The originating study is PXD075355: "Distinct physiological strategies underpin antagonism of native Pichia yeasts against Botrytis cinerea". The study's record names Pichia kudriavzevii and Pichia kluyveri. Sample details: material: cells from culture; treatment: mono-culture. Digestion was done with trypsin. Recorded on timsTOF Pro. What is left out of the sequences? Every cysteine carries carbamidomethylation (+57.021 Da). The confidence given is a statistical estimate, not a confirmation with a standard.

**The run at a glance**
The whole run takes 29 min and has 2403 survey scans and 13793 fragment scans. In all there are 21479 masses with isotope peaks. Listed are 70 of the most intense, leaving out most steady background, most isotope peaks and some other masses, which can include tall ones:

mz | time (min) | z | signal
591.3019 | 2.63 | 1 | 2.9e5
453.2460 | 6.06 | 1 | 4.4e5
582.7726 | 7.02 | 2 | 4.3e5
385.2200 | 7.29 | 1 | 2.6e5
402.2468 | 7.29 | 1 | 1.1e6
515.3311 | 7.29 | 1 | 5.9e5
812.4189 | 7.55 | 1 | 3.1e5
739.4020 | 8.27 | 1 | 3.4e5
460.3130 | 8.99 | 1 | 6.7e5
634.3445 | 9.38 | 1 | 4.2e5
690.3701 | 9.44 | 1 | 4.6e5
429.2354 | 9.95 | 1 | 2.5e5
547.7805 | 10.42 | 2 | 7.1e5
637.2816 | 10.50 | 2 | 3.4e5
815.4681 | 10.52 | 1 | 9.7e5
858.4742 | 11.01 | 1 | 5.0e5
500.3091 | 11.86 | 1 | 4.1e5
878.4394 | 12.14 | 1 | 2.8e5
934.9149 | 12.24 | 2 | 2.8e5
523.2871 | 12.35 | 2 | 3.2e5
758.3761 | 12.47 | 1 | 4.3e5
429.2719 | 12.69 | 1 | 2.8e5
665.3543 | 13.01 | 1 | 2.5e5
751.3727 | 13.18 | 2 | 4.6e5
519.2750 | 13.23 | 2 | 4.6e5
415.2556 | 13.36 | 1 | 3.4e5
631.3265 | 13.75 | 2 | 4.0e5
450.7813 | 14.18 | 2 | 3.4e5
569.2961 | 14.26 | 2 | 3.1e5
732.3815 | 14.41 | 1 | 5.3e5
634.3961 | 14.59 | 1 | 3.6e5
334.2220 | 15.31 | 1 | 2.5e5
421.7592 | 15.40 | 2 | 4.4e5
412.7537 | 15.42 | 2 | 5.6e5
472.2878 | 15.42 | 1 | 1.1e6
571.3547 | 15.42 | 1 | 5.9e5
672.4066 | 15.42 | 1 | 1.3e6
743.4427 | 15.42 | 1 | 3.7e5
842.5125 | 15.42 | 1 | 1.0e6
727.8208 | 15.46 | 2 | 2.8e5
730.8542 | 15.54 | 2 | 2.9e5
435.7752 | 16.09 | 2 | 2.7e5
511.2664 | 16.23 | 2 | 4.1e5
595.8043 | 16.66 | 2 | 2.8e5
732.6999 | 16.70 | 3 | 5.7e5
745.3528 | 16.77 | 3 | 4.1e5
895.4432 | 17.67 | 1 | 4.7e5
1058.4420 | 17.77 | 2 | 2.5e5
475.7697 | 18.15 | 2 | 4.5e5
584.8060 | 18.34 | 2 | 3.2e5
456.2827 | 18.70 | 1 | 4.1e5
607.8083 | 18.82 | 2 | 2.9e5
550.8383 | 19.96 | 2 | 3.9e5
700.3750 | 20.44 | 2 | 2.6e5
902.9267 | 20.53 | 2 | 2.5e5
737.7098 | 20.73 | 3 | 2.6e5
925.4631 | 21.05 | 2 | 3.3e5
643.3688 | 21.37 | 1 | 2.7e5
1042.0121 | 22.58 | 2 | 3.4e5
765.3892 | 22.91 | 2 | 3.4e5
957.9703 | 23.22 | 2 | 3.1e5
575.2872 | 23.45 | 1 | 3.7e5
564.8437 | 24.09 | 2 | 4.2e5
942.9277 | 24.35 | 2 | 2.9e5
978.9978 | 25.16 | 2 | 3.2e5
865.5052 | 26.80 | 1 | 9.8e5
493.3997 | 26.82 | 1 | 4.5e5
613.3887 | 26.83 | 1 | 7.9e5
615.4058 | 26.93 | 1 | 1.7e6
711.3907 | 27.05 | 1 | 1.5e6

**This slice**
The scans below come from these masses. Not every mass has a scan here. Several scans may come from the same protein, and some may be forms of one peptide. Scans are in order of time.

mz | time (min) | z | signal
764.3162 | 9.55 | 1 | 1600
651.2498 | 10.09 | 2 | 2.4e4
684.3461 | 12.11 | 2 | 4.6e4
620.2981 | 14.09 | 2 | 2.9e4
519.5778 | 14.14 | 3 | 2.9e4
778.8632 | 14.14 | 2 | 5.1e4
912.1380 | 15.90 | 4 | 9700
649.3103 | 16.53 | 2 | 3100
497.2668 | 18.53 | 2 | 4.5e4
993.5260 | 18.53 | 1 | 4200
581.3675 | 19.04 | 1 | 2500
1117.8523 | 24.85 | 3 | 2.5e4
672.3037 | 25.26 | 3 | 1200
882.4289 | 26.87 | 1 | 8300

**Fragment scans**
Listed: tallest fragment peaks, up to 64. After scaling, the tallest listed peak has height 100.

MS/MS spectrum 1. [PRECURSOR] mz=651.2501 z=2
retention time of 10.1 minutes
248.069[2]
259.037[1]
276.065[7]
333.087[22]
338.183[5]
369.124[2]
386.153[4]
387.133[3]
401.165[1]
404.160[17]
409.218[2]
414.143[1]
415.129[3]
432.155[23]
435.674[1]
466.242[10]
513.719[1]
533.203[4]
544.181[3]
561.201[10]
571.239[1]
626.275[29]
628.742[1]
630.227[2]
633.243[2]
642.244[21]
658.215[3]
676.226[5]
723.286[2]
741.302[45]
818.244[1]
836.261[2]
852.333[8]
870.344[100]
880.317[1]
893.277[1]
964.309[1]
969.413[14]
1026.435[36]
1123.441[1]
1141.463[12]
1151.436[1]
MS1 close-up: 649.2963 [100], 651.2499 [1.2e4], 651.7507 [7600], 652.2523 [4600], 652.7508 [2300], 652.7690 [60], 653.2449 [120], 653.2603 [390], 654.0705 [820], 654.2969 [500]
Likeliest peptide: CDGVEDCGAYR
Estimated confidence: 99%
Protein: glucan endo-1,3-beta-D-glucosidase (BOH78_2073, A0A099P1S1)
What each peak is:
338.18  y2+
409.22  y3+
466.24  y4+
626.28  y5+
741.30  y6+
870.34  y7+
435.67  y7++
969.41  y8+
1026.44  y9+
513.72  y9++
1141.46  y10+
571.24  y10++
276.07  b2+
333.09  b3+
432.16  b4+
561.20  b5+
676.23  b6+
836.26  b7+
893.28  b8+
964.31  b9+
723.29  y6-H2O+
852.33  y7-H2O+
1123.44  y10-H2O+
414.14  b4-H2O+
658.22  b6-H2O+
818.24  b7-H2O+
248.07  a2+
404.16  a4+
533.20  a5+
642.24  precursor-H2O++
401.17  internal-DGVE

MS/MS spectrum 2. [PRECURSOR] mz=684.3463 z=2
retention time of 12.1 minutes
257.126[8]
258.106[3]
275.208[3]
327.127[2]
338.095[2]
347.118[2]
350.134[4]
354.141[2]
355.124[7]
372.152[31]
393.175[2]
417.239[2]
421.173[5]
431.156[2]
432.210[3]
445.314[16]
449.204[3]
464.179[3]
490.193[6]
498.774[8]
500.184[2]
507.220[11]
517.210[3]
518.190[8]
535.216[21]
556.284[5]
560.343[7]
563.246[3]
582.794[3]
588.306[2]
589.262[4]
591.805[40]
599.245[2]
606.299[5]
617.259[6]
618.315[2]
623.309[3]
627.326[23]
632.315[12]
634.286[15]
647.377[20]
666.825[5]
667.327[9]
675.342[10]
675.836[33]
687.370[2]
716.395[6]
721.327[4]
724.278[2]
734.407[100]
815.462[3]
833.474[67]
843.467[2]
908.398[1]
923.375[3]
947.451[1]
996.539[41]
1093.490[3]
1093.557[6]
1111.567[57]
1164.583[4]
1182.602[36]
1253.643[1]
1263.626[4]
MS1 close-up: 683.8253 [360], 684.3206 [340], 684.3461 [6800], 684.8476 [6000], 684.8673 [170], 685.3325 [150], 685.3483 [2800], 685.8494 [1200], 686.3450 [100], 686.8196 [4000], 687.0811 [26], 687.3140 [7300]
Likeliest peptide: NAADYVSSDGLKK
Estimated confidence: 99%
Protein: glucan endo-1,3-beta-D-glucosidase (BOH78_2073, A0A099P1S1)
What each peak is:
275.21  y2+
445.31  y4+
560.34  y5+
647.38  y6+
734.41  y7+
833.47  y8+
417.24  y8++
996.54  y9+
498.77  y9++
1111.57  y10+
556.28  y10++
1182.60  y11+
591.81  y11++
1253.64  y12+
627.33  y12++
257.13  b3+
372.15  b4+
535.22  b5+
634.29  b6+
721.33  b7+
923.38  b9+
1093.49  b11+
716.40  y7-H2O+
815.46  y8-H2O+
1093.56  y10-H2O+
1164.58  y11-H2O+
582.79  y11-H2O++
618.32  y12-H2O++
354.14  b4-H2O+
355.12  b4-NH3+
517.21  b5-H2O+
518.19  b5-NH3+
617.26  b6-NH3+
507.22  a5+
675.34  precursor-H2O++
675.84  precursor-NH3++
347.12  internal-SSDG
350.13  internal-ADY
421.17  internal-AADY
449.20  internal-ADYV

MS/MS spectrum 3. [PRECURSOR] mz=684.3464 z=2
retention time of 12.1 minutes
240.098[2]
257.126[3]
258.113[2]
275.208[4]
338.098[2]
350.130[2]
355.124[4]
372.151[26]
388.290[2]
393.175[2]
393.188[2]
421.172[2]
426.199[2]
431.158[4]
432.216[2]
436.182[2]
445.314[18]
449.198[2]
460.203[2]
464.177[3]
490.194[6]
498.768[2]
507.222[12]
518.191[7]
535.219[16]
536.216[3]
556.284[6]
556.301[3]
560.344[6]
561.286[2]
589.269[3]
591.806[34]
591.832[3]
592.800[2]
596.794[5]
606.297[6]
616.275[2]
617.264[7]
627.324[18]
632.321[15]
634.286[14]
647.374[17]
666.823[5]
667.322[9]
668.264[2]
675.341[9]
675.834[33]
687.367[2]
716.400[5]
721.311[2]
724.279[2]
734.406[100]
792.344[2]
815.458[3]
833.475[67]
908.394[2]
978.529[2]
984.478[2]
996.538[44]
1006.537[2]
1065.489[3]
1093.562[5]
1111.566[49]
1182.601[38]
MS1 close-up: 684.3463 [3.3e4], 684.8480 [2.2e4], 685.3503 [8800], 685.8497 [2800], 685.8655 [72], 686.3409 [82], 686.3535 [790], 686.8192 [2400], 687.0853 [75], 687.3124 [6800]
The same precursor as scan 2 and at about the same time. The peaks in common include scan 2's y8+, y9+, y9++, y10+, y10++, y11+, y11++ and y12++.
Likeliest peptide: NAADYVSSDGLKK
Estimated confidence: 99%
Protein: glucan endo-1,3-beta-D-glucosidase (BOH78_2073, A0A099P1S1)
What each peak is:
275.21  y2+
388.29  y3+
445.31  y4+
560.34  y5+
647.37  y6+
734.41  y7+
833.48  y8+
996.54  y9+
498.77  y9++
1111.57  y10+
556.28  y10++
1182.60  y11+
591.81  y11++
627.32  y12++
257.13  b3+
372.15  b4+
535.22  b5+
634.29  b6+
721.31  b7+
716.40  y7-H2O+
815.46  y8-H2O+
978.53  y9-H2O+
1093.56  y10-H2O+
240.10  b3-NH3+
355.12  b4-NH3+
518.19  b5-NH3+
616.28  b6-H2O+
617.26  b6-NH3+
507.22  a5+
675.34  precursor-H2O++
675.83  precursor-NH3++
421.17  internal-AADY

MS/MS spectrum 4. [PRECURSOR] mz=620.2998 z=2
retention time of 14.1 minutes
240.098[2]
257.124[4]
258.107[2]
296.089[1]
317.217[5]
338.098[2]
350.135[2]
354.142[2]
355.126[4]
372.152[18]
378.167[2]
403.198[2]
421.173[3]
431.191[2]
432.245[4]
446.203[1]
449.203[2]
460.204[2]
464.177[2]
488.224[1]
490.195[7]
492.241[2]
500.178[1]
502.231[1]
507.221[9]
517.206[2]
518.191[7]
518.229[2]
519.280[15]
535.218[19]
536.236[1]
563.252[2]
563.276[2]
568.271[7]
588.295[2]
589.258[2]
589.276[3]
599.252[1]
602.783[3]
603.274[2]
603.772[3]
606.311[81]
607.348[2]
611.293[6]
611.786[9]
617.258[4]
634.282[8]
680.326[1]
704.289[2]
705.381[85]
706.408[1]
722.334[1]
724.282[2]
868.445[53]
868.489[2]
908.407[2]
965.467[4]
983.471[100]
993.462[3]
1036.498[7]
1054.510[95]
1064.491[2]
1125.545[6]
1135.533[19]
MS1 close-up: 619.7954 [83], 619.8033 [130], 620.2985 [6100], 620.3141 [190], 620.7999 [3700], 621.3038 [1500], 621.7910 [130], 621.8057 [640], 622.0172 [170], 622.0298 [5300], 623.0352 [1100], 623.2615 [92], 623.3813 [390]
Relative to scan 2, the neutral mass is about 128.09 Da lighter. The peaks in common include scan 2's b3+, b4+, b5+ and b6+. Shifted by that mass: that scan's y4+ to 317.22 (y3+ here), y5+ to 432.25 (y4+ here), y6+ to 519.28 (y5+ here), y7+ to 606.31 (y6+ here), y8+ to 705.38 (y7+ here).
Likeliest peptide: NAADYVSSDGLK
Estimated confidence: 99%
Protein: glucan endo-1,3-beta-D-glucosidase (BOH78_2073, A0A099P1S1)
What each peak is:
317.22  y3+
432.25  y4+
519.28  y5+
606.31  y6+
705.38  y7+
868.45  y8+
983.47  y9+
492.24  y9++
1054.51  y10+
1125.55  y11+
563.28  y11++
257.12  b3+
372.15  b4+
535.22  b5+
634.28  b6+
588.30  y6-H2O+
965.47  y9-H2O+
1036.50  y10-H2O+
240.10  b3-NH3+
354.14  b4-H2O+
355.13  b4-NH3+
517.21  b5-H2O+
518.19  b5-NH3+
617.26  b6-NH3+
704.29  b7-NH3+
507.22  a5+
611.29  precursor-H2O++
611.79  precursor-NH3++
258.11  internal-AAD
350.14  internal-ADY
378.17  internal-DYV
421.17  internal-AADY
449.20  internal-ADYV

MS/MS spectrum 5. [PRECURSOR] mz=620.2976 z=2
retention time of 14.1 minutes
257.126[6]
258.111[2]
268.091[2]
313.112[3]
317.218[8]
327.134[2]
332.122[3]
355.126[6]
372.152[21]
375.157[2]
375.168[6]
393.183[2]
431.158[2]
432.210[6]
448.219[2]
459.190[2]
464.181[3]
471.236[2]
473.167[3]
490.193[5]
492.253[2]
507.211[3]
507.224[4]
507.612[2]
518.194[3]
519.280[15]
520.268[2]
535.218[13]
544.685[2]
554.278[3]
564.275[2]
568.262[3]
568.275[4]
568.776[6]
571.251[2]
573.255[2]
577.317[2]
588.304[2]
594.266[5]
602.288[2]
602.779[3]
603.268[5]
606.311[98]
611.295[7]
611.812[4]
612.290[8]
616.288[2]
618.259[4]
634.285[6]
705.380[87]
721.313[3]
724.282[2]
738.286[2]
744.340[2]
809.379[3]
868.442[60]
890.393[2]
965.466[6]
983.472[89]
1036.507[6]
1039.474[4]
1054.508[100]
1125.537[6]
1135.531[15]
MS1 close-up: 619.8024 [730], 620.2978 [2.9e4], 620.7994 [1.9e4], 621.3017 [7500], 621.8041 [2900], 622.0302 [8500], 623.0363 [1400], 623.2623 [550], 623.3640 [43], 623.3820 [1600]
Same precursor as scan 4 and at about the same time. The peaks in common include scan 4's y3+, y5+, y6+, y7+, y8+, y9+, y10+ and y11+.
Likeliest peptide: NAADYVSSDGLK
Estimated confidence: 99%
Protein: glucan endo-1,3-beta-D-glucosidase (BOH78_2073, A0A099P1S1)
What each peak is:
317.22  y3+
519.28  y5+
606.31  y6+
705.38  y7+
868.44  y8+
983.47  y9+
1054.51  y10+
1125.54  y11+
257.13  b3+
372.15  b4+
535.22  b5+
634.29  b6+
721.31  b7+
588.30  y6-H2O+
965.47  y9-H2O+
1036.51  y10-H2O+
554.28  y11-H2O++
355.13  b4-NH3+
518.19  b5-NH3+
507.22  a5+
611.30  precursor-H2O++
258.11  internal-AAD

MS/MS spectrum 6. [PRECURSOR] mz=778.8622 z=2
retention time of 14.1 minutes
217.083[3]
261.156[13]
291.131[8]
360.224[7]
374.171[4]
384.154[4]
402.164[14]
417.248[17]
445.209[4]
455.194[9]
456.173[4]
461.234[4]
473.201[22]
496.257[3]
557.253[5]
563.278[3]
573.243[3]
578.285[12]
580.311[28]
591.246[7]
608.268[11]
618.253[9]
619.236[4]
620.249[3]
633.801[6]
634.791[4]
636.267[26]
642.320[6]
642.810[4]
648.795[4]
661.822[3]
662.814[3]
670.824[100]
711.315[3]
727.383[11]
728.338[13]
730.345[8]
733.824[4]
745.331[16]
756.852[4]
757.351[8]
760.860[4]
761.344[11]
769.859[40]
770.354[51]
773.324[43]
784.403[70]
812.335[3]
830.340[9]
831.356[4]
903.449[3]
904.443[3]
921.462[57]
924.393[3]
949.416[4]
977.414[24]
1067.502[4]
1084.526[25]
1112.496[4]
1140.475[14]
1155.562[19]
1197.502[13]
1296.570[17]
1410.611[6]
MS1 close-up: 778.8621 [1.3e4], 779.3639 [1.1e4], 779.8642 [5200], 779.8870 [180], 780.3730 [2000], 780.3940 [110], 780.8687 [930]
Likeliest peptide: TDGQAYHGFYGVNK
Estimated confidence: 99%
Protein: glucan endo-1,3-beta-D-glucosidase (BOH78_2073, A0A099P1S1)
What each peak is:
261.16  y2+
360.22  y3+
417.25  y4+
580.31  y5+
727.38  y6+
784.40  y7+
921.46  y8+
461.23  y8++
1084.53  y9+
1155.56  y10+
578.29  y10++
642.32  y11++
670.82  y12++
728.34  y13++
217.08  b2+
402.16  b4+
473.20  b5+
636.27  b6+
773.32  b7+
830.34  b8+
977.41  b9+
1140.48  b10+
1197.50  b11+
1296.57  b12+
648.80  b12++
1410.61  b13+
904.44  y8-NH3+
1067.50  y9-NH3+
633.80  y11-NH3++
384.15  b4-H2O+
455.19  b5-H2O+
456.17  b5-NH3+
618.25  b6-H2O+
619.24  b6-NH3+
812.34  b8-H2O+
374.17  a4+
445.21  a5+
608.27  a6+
745.33  a7+
949.42  a9+
769.86  precursor-H2O++
770.35  precursor-NH3++

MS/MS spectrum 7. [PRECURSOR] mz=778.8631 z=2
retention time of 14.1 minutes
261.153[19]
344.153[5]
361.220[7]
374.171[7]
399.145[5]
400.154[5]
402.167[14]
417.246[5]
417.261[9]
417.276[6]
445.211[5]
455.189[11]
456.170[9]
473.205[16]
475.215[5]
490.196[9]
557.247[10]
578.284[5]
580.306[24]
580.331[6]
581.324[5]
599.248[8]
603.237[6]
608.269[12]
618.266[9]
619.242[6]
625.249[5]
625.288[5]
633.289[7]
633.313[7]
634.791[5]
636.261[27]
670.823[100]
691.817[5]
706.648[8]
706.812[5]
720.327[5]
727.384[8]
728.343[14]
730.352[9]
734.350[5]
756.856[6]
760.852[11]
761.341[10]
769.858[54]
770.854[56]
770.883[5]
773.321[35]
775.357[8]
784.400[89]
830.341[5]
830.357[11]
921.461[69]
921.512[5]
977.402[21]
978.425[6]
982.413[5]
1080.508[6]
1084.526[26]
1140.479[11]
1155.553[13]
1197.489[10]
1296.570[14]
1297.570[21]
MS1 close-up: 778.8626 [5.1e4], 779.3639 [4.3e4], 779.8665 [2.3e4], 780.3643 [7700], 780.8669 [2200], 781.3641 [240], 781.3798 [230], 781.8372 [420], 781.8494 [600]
The same precursor as scan 6 and at about the same time. Recurring here: scan 6's y6+, y7+, y8+, y9+, y10+, y10++, y12++ and y13++.
Likeliest peptide: TDGQAYHGFYGVNK
Estimated confidence: 99%
Protein: glucan endo-1,3-beta-D-glucosidase (BOH78_2073, A0A099P1S1)
What each peak is:
261.15  y2+
417.25  y4+
580.31  y5+
727.38  y6+
784.40  y7+
921.46  y8+
1084.53  y9+
1155.55  y10+
578.28  y10++
670.82  y12++
728.34  y13++
402.17  b4+
473.21  b5+
636.26  b6+
773.32  b7+
830.34  b8+
977.40  b9+
1140.48  b10+
1197.49  b11+
599.25  b11++
1296.57  b12+
455.19  b5-H2O+
456.17  b5-NH3+
619.24  b6-NH3+
374.17  a4+
608.27  a6+
769.86  precursor-H2O++
1297.57  b12+ isotope

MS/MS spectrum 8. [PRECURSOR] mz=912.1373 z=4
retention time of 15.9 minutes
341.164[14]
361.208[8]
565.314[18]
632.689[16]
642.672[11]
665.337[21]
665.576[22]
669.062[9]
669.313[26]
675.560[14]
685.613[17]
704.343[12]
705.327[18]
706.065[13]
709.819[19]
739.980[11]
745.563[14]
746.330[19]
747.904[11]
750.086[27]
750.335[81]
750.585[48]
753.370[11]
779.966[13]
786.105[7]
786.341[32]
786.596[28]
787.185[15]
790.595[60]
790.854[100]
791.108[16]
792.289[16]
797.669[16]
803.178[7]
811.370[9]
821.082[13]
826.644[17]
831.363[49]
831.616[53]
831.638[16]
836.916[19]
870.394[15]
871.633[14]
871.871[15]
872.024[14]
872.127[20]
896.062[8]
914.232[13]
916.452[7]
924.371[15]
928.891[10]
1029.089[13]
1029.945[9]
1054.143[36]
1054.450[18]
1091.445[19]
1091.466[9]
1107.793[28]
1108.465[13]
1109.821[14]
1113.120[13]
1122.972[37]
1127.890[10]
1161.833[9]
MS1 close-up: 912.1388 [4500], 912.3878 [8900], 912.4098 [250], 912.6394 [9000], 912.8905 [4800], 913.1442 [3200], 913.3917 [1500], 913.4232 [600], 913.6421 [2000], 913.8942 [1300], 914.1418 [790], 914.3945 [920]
Likeliest peptide: no confident match

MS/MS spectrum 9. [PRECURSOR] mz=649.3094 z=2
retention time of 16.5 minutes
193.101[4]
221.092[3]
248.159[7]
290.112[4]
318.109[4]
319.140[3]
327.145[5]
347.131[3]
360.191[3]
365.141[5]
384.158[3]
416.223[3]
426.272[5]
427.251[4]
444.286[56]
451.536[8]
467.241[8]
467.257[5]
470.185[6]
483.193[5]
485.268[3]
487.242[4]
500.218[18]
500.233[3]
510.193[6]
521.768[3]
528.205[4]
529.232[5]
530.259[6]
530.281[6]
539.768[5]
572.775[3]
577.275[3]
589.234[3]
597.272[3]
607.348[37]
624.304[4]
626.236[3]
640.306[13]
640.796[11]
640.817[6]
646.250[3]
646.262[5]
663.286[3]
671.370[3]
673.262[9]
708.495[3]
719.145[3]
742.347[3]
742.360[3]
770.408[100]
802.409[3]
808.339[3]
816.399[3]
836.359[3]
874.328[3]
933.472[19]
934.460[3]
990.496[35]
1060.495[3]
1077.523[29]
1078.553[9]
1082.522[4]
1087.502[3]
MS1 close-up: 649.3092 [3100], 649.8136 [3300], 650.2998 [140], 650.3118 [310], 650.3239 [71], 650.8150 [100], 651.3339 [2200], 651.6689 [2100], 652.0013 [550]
Likeliest peptide: GYSGYYYPVTK
Estimated confidence: 99%
Protein: glucan endo-1,3-beta-D-glucosidase (BOH78_2073, A0A099P1S1)
What each peak is:
248.16  y2+
444.29  y4+
607.35  y5+
770.41  y6+
933.47  y7+
467.24  y7++
990.50  y8+
1077.52  y9+
221.09  b2+
365.14  b4+
528.21  b5+
426.27  y4-H2O+
427.25  y4-NH3+
487.24  y8-NH3++
1060.50  y9-NH3+
530.26  y9-H2O++
290.11  b3-H2O+
347.13  b4-H2O+
510.19  b5-H2O+
673.26  b6-H2O+
640.31  precursor-H2O++
640.80  precursor-NH3++
360.19  internal-YPV
384.16  internal-GYY

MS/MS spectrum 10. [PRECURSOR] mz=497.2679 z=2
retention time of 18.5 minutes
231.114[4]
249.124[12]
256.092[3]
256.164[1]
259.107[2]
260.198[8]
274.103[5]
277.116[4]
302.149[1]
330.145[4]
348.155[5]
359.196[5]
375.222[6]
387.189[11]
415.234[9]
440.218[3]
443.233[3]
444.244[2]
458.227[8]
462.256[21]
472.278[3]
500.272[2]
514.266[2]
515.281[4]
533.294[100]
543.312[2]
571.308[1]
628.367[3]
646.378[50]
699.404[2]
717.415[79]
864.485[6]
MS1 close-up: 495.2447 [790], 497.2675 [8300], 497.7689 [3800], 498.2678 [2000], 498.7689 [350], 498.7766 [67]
Likeliest peptide: EFAIASDIK
Estimated confidence: 99%
Protein: glucan endo-1,3-beta-D-glucosidase (BOH78_2073, A0A099P1S1)
What each peak is:
260.20  y2+
375.22  y3+
462.26  y4+
533.29  y5+
646.38  y6+
717.42  y7+
864.49  y8+
277.12  b2+
348.16  b3+
444.24  y4-H2O+
515.28  y5-H2O+
628.37  y6-H2O+
699.40  y7-H2O+
259.11  b2-H2O+
330.15  b3-H2O+
443.23  b4-H2O+
514.27  b5-H2O+
249.12  a2+
256.09  internal-ASD-H2O
256.16  internal-AIA
274.10  internal-ASD
387.19  internal-IASD

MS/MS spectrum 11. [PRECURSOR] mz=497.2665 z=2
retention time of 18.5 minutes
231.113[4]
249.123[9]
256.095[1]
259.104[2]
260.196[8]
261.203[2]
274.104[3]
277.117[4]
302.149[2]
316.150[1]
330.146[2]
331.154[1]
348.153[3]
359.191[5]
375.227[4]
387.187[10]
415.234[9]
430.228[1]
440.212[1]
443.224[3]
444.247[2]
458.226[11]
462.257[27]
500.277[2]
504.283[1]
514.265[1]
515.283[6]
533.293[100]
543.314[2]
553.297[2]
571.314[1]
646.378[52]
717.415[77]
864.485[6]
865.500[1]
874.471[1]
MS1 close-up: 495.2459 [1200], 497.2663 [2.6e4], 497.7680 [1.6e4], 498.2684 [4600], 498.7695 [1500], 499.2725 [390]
The same precursor as scan 10 and at about the same time. Recurring here: scan 10's b3+, y2+, y3+, y4+, y5+, y6+, y7+ and y8+.
Likeliest peptide: EFAIASDIK
Estimated confidence: 99%
Protein: glucan endo-1,3-beta-D-glucosidase (BOH78_2073, A0A099P1S1)
What each peak is:
260.20  y2+
375.23  y3+
462.26  y4+
533.29  y5+
646.38  y6+
717.42  y7+
864.49  y8+
277.12  b2+
348.15  b3+
444.25  y4-H2O+
515.28  y5-H2O+
330.15  b3-H2O+
443.22  b4-H2O+
514.27  b5-H2O+
249.12  a2+
256.10  internal-ASD-H2O
274.10  internal-ASD
316.15  internal-SDI
387.19  internal-IASD

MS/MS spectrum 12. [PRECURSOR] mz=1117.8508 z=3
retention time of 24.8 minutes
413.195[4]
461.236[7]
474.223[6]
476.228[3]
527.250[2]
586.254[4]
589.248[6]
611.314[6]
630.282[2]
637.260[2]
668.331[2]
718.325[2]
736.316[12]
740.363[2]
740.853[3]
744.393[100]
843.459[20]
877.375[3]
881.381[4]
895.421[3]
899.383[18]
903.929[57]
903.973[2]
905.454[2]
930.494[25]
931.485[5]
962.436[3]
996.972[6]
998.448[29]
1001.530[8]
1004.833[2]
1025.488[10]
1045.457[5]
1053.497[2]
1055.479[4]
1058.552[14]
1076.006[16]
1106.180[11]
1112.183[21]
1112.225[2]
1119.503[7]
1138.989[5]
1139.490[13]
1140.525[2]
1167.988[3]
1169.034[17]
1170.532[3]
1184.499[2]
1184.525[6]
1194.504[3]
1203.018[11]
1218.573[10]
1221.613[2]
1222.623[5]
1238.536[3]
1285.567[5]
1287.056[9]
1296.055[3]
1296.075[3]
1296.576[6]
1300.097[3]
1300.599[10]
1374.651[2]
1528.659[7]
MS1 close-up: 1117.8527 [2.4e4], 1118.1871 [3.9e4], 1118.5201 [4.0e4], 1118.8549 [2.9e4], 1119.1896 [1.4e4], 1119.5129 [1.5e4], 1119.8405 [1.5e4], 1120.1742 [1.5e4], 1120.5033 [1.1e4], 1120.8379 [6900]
Likeliest peptide: SSSTSKSSSTSSTSKSSLNSSSSSTSNSSSSSISK with an M+1 precursor
Estimated confidence: 45%
Alternatives: SSSTSKSSSTSSTSKSSLNSSSSSTSN(deam)SSSSSISK - 10%
Protein: Crh-like protein (DAPK24_027260, A0AAV5R6C8), if the peptide is right
What each peak is under the best match:
1300.10  y27++
1184.53  b25++
1300.60  y27++ isotope

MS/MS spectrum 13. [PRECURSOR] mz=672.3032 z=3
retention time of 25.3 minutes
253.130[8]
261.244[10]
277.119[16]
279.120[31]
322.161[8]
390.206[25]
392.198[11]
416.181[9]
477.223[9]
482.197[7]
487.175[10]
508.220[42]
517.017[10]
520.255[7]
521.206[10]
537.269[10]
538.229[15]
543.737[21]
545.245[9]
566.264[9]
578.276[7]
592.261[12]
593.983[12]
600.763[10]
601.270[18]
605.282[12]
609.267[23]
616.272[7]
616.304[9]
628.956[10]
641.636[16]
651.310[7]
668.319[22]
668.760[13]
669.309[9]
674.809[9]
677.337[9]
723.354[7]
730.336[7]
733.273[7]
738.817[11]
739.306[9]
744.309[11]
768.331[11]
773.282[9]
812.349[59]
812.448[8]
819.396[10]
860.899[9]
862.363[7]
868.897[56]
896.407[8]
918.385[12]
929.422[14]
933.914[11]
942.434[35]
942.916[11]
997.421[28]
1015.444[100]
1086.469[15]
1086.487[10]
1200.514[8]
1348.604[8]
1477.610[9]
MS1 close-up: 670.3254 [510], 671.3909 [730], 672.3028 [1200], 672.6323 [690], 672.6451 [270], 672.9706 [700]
Likeliest peptide: MFLFEFNAPSDTSEDHK
Estimated confidence: 99%
Protein: glucan endo-1,3-beta-D-glucosidase (BOH78_2073, A0A099P1S1)
What each peak is:
416.18  y7++
918.39  y8+
1015.44  y9+
508.22  y9++
1086.47  y10+
543.74  y10++
1200.51  y11+
600.76  y11++
738.82  y13++
812.35  y14++
868.90  y15++
942.43  y16++
279.12  b2+
392.20  b3+
668.32  b5+
929.42  b7+
997.42  y9-H2O+
933.91  y16-NH3++
277.12  internal-FE
390.21  internal-LFE
538.23  internal-FEFN

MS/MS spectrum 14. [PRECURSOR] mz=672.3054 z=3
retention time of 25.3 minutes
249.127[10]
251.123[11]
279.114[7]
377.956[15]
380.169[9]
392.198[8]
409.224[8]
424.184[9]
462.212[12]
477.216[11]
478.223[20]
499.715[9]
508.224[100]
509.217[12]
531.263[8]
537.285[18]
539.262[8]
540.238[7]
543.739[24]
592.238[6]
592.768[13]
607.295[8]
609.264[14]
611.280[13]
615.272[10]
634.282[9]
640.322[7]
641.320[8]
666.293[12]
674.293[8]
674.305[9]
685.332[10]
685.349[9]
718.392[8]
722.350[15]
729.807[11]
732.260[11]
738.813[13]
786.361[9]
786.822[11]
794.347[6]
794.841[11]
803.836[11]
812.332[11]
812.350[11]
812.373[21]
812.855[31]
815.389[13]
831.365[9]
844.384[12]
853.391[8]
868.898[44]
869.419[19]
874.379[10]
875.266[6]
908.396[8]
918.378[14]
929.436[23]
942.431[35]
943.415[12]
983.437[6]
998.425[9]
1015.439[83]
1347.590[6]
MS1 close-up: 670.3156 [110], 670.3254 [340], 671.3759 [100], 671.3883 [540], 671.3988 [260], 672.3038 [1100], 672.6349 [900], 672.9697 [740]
The same precursor as scan 13 and at about the same time. Recurring here: scan 13's y8+, y9+, y9++, y10++, y13++, y14++, y15++ and y16++.
Likeliest peptide: MFLFEFNAPSDTSEDHK
Estimated confidence: 99%
Protein: glucan endo-1,3-beta-D-glucosidase (BOH78_2073, A0A099P1S1)
What each peak is:
615.27  y5+
918.38  y8+
1015.44  y9+
508.22  y9++
543.74  y10++
1347.59  y12+
674.29  y12++
738.81  y13++
812.35  y14++
868.90  y15++
942.43  y16++
279.11  b2+
392.20  b3+
539.26  b4+
815.39  b6+
929.44  b7+
998.43  y9-NH3+
499.72  y9-NH3++
592.24  y11-NH3++
729.81  y13-H2O++
803.84  y14-NH3++
983.44  b8-NH3+
251.12  a2+
666.29  precursor-H2O+++
424.18  internal-FEF

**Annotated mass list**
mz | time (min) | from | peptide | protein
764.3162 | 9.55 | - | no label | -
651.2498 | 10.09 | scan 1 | CDGVEDCGAYR | glucan endo-1,3-beta-D-glucosidase (A0A099P1S1)
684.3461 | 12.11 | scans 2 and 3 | NAADYVSSDGLKK | glucan endo-1,3-beta-D-glucosidase (A0A099P1S1)
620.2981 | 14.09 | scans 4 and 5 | NAADYVSSDGLK | glucan endo-1,3-beta-D-glucosidase (A0A099P1S1)
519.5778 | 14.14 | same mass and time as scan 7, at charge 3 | TDGQAYHGFYGVNK | glucan endo-1,3-beta-D-glucosidase (A0A099P1S1)
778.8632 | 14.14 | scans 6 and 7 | TDGQAYHGFYGVNK | glucan endo-1,3-beta-D-glucosidase (A0A099P1S1)
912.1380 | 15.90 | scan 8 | no label | -
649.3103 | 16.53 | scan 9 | GYSGYYYPVTK | glucan endo-1,3-beta-D-glucosidase (A0A099P1S1)
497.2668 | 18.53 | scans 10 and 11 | EFAIASDIK | glucan endo-1,3-beta-D-glucosidase (A0A099P1S1)
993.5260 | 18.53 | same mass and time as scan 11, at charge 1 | EFAIASDIK | glucan endo-1,3-beta-D-glucosidase (A0A099P1S1)
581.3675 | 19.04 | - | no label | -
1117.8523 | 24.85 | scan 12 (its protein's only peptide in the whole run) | SSSTSKSSSTSSTSKSSLNSSSSSTSNSSSSSISK with an M+1 precursor (only a guess) | Crh-like protein (A0AAV5R6C8), if the peptide is right (rests on one peptide)
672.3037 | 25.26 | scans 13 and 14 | MFLFEFNAPSDTSEDHK | glucan endo-1,3-beta-D-glucosidase (A0A099P1S1)
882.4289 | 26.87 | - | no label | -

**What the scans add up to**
- Scans 1, 2, 3, 4, 5, 6, 7, 9, 10, 11, 13 and 14: 7 peptides of glucan endo-1,3-beta-D-glucosidase (BOH78_2073, A0A099P1S1). These scans cover residues 36-46, 137-149 and 166-216 of its 404 residues.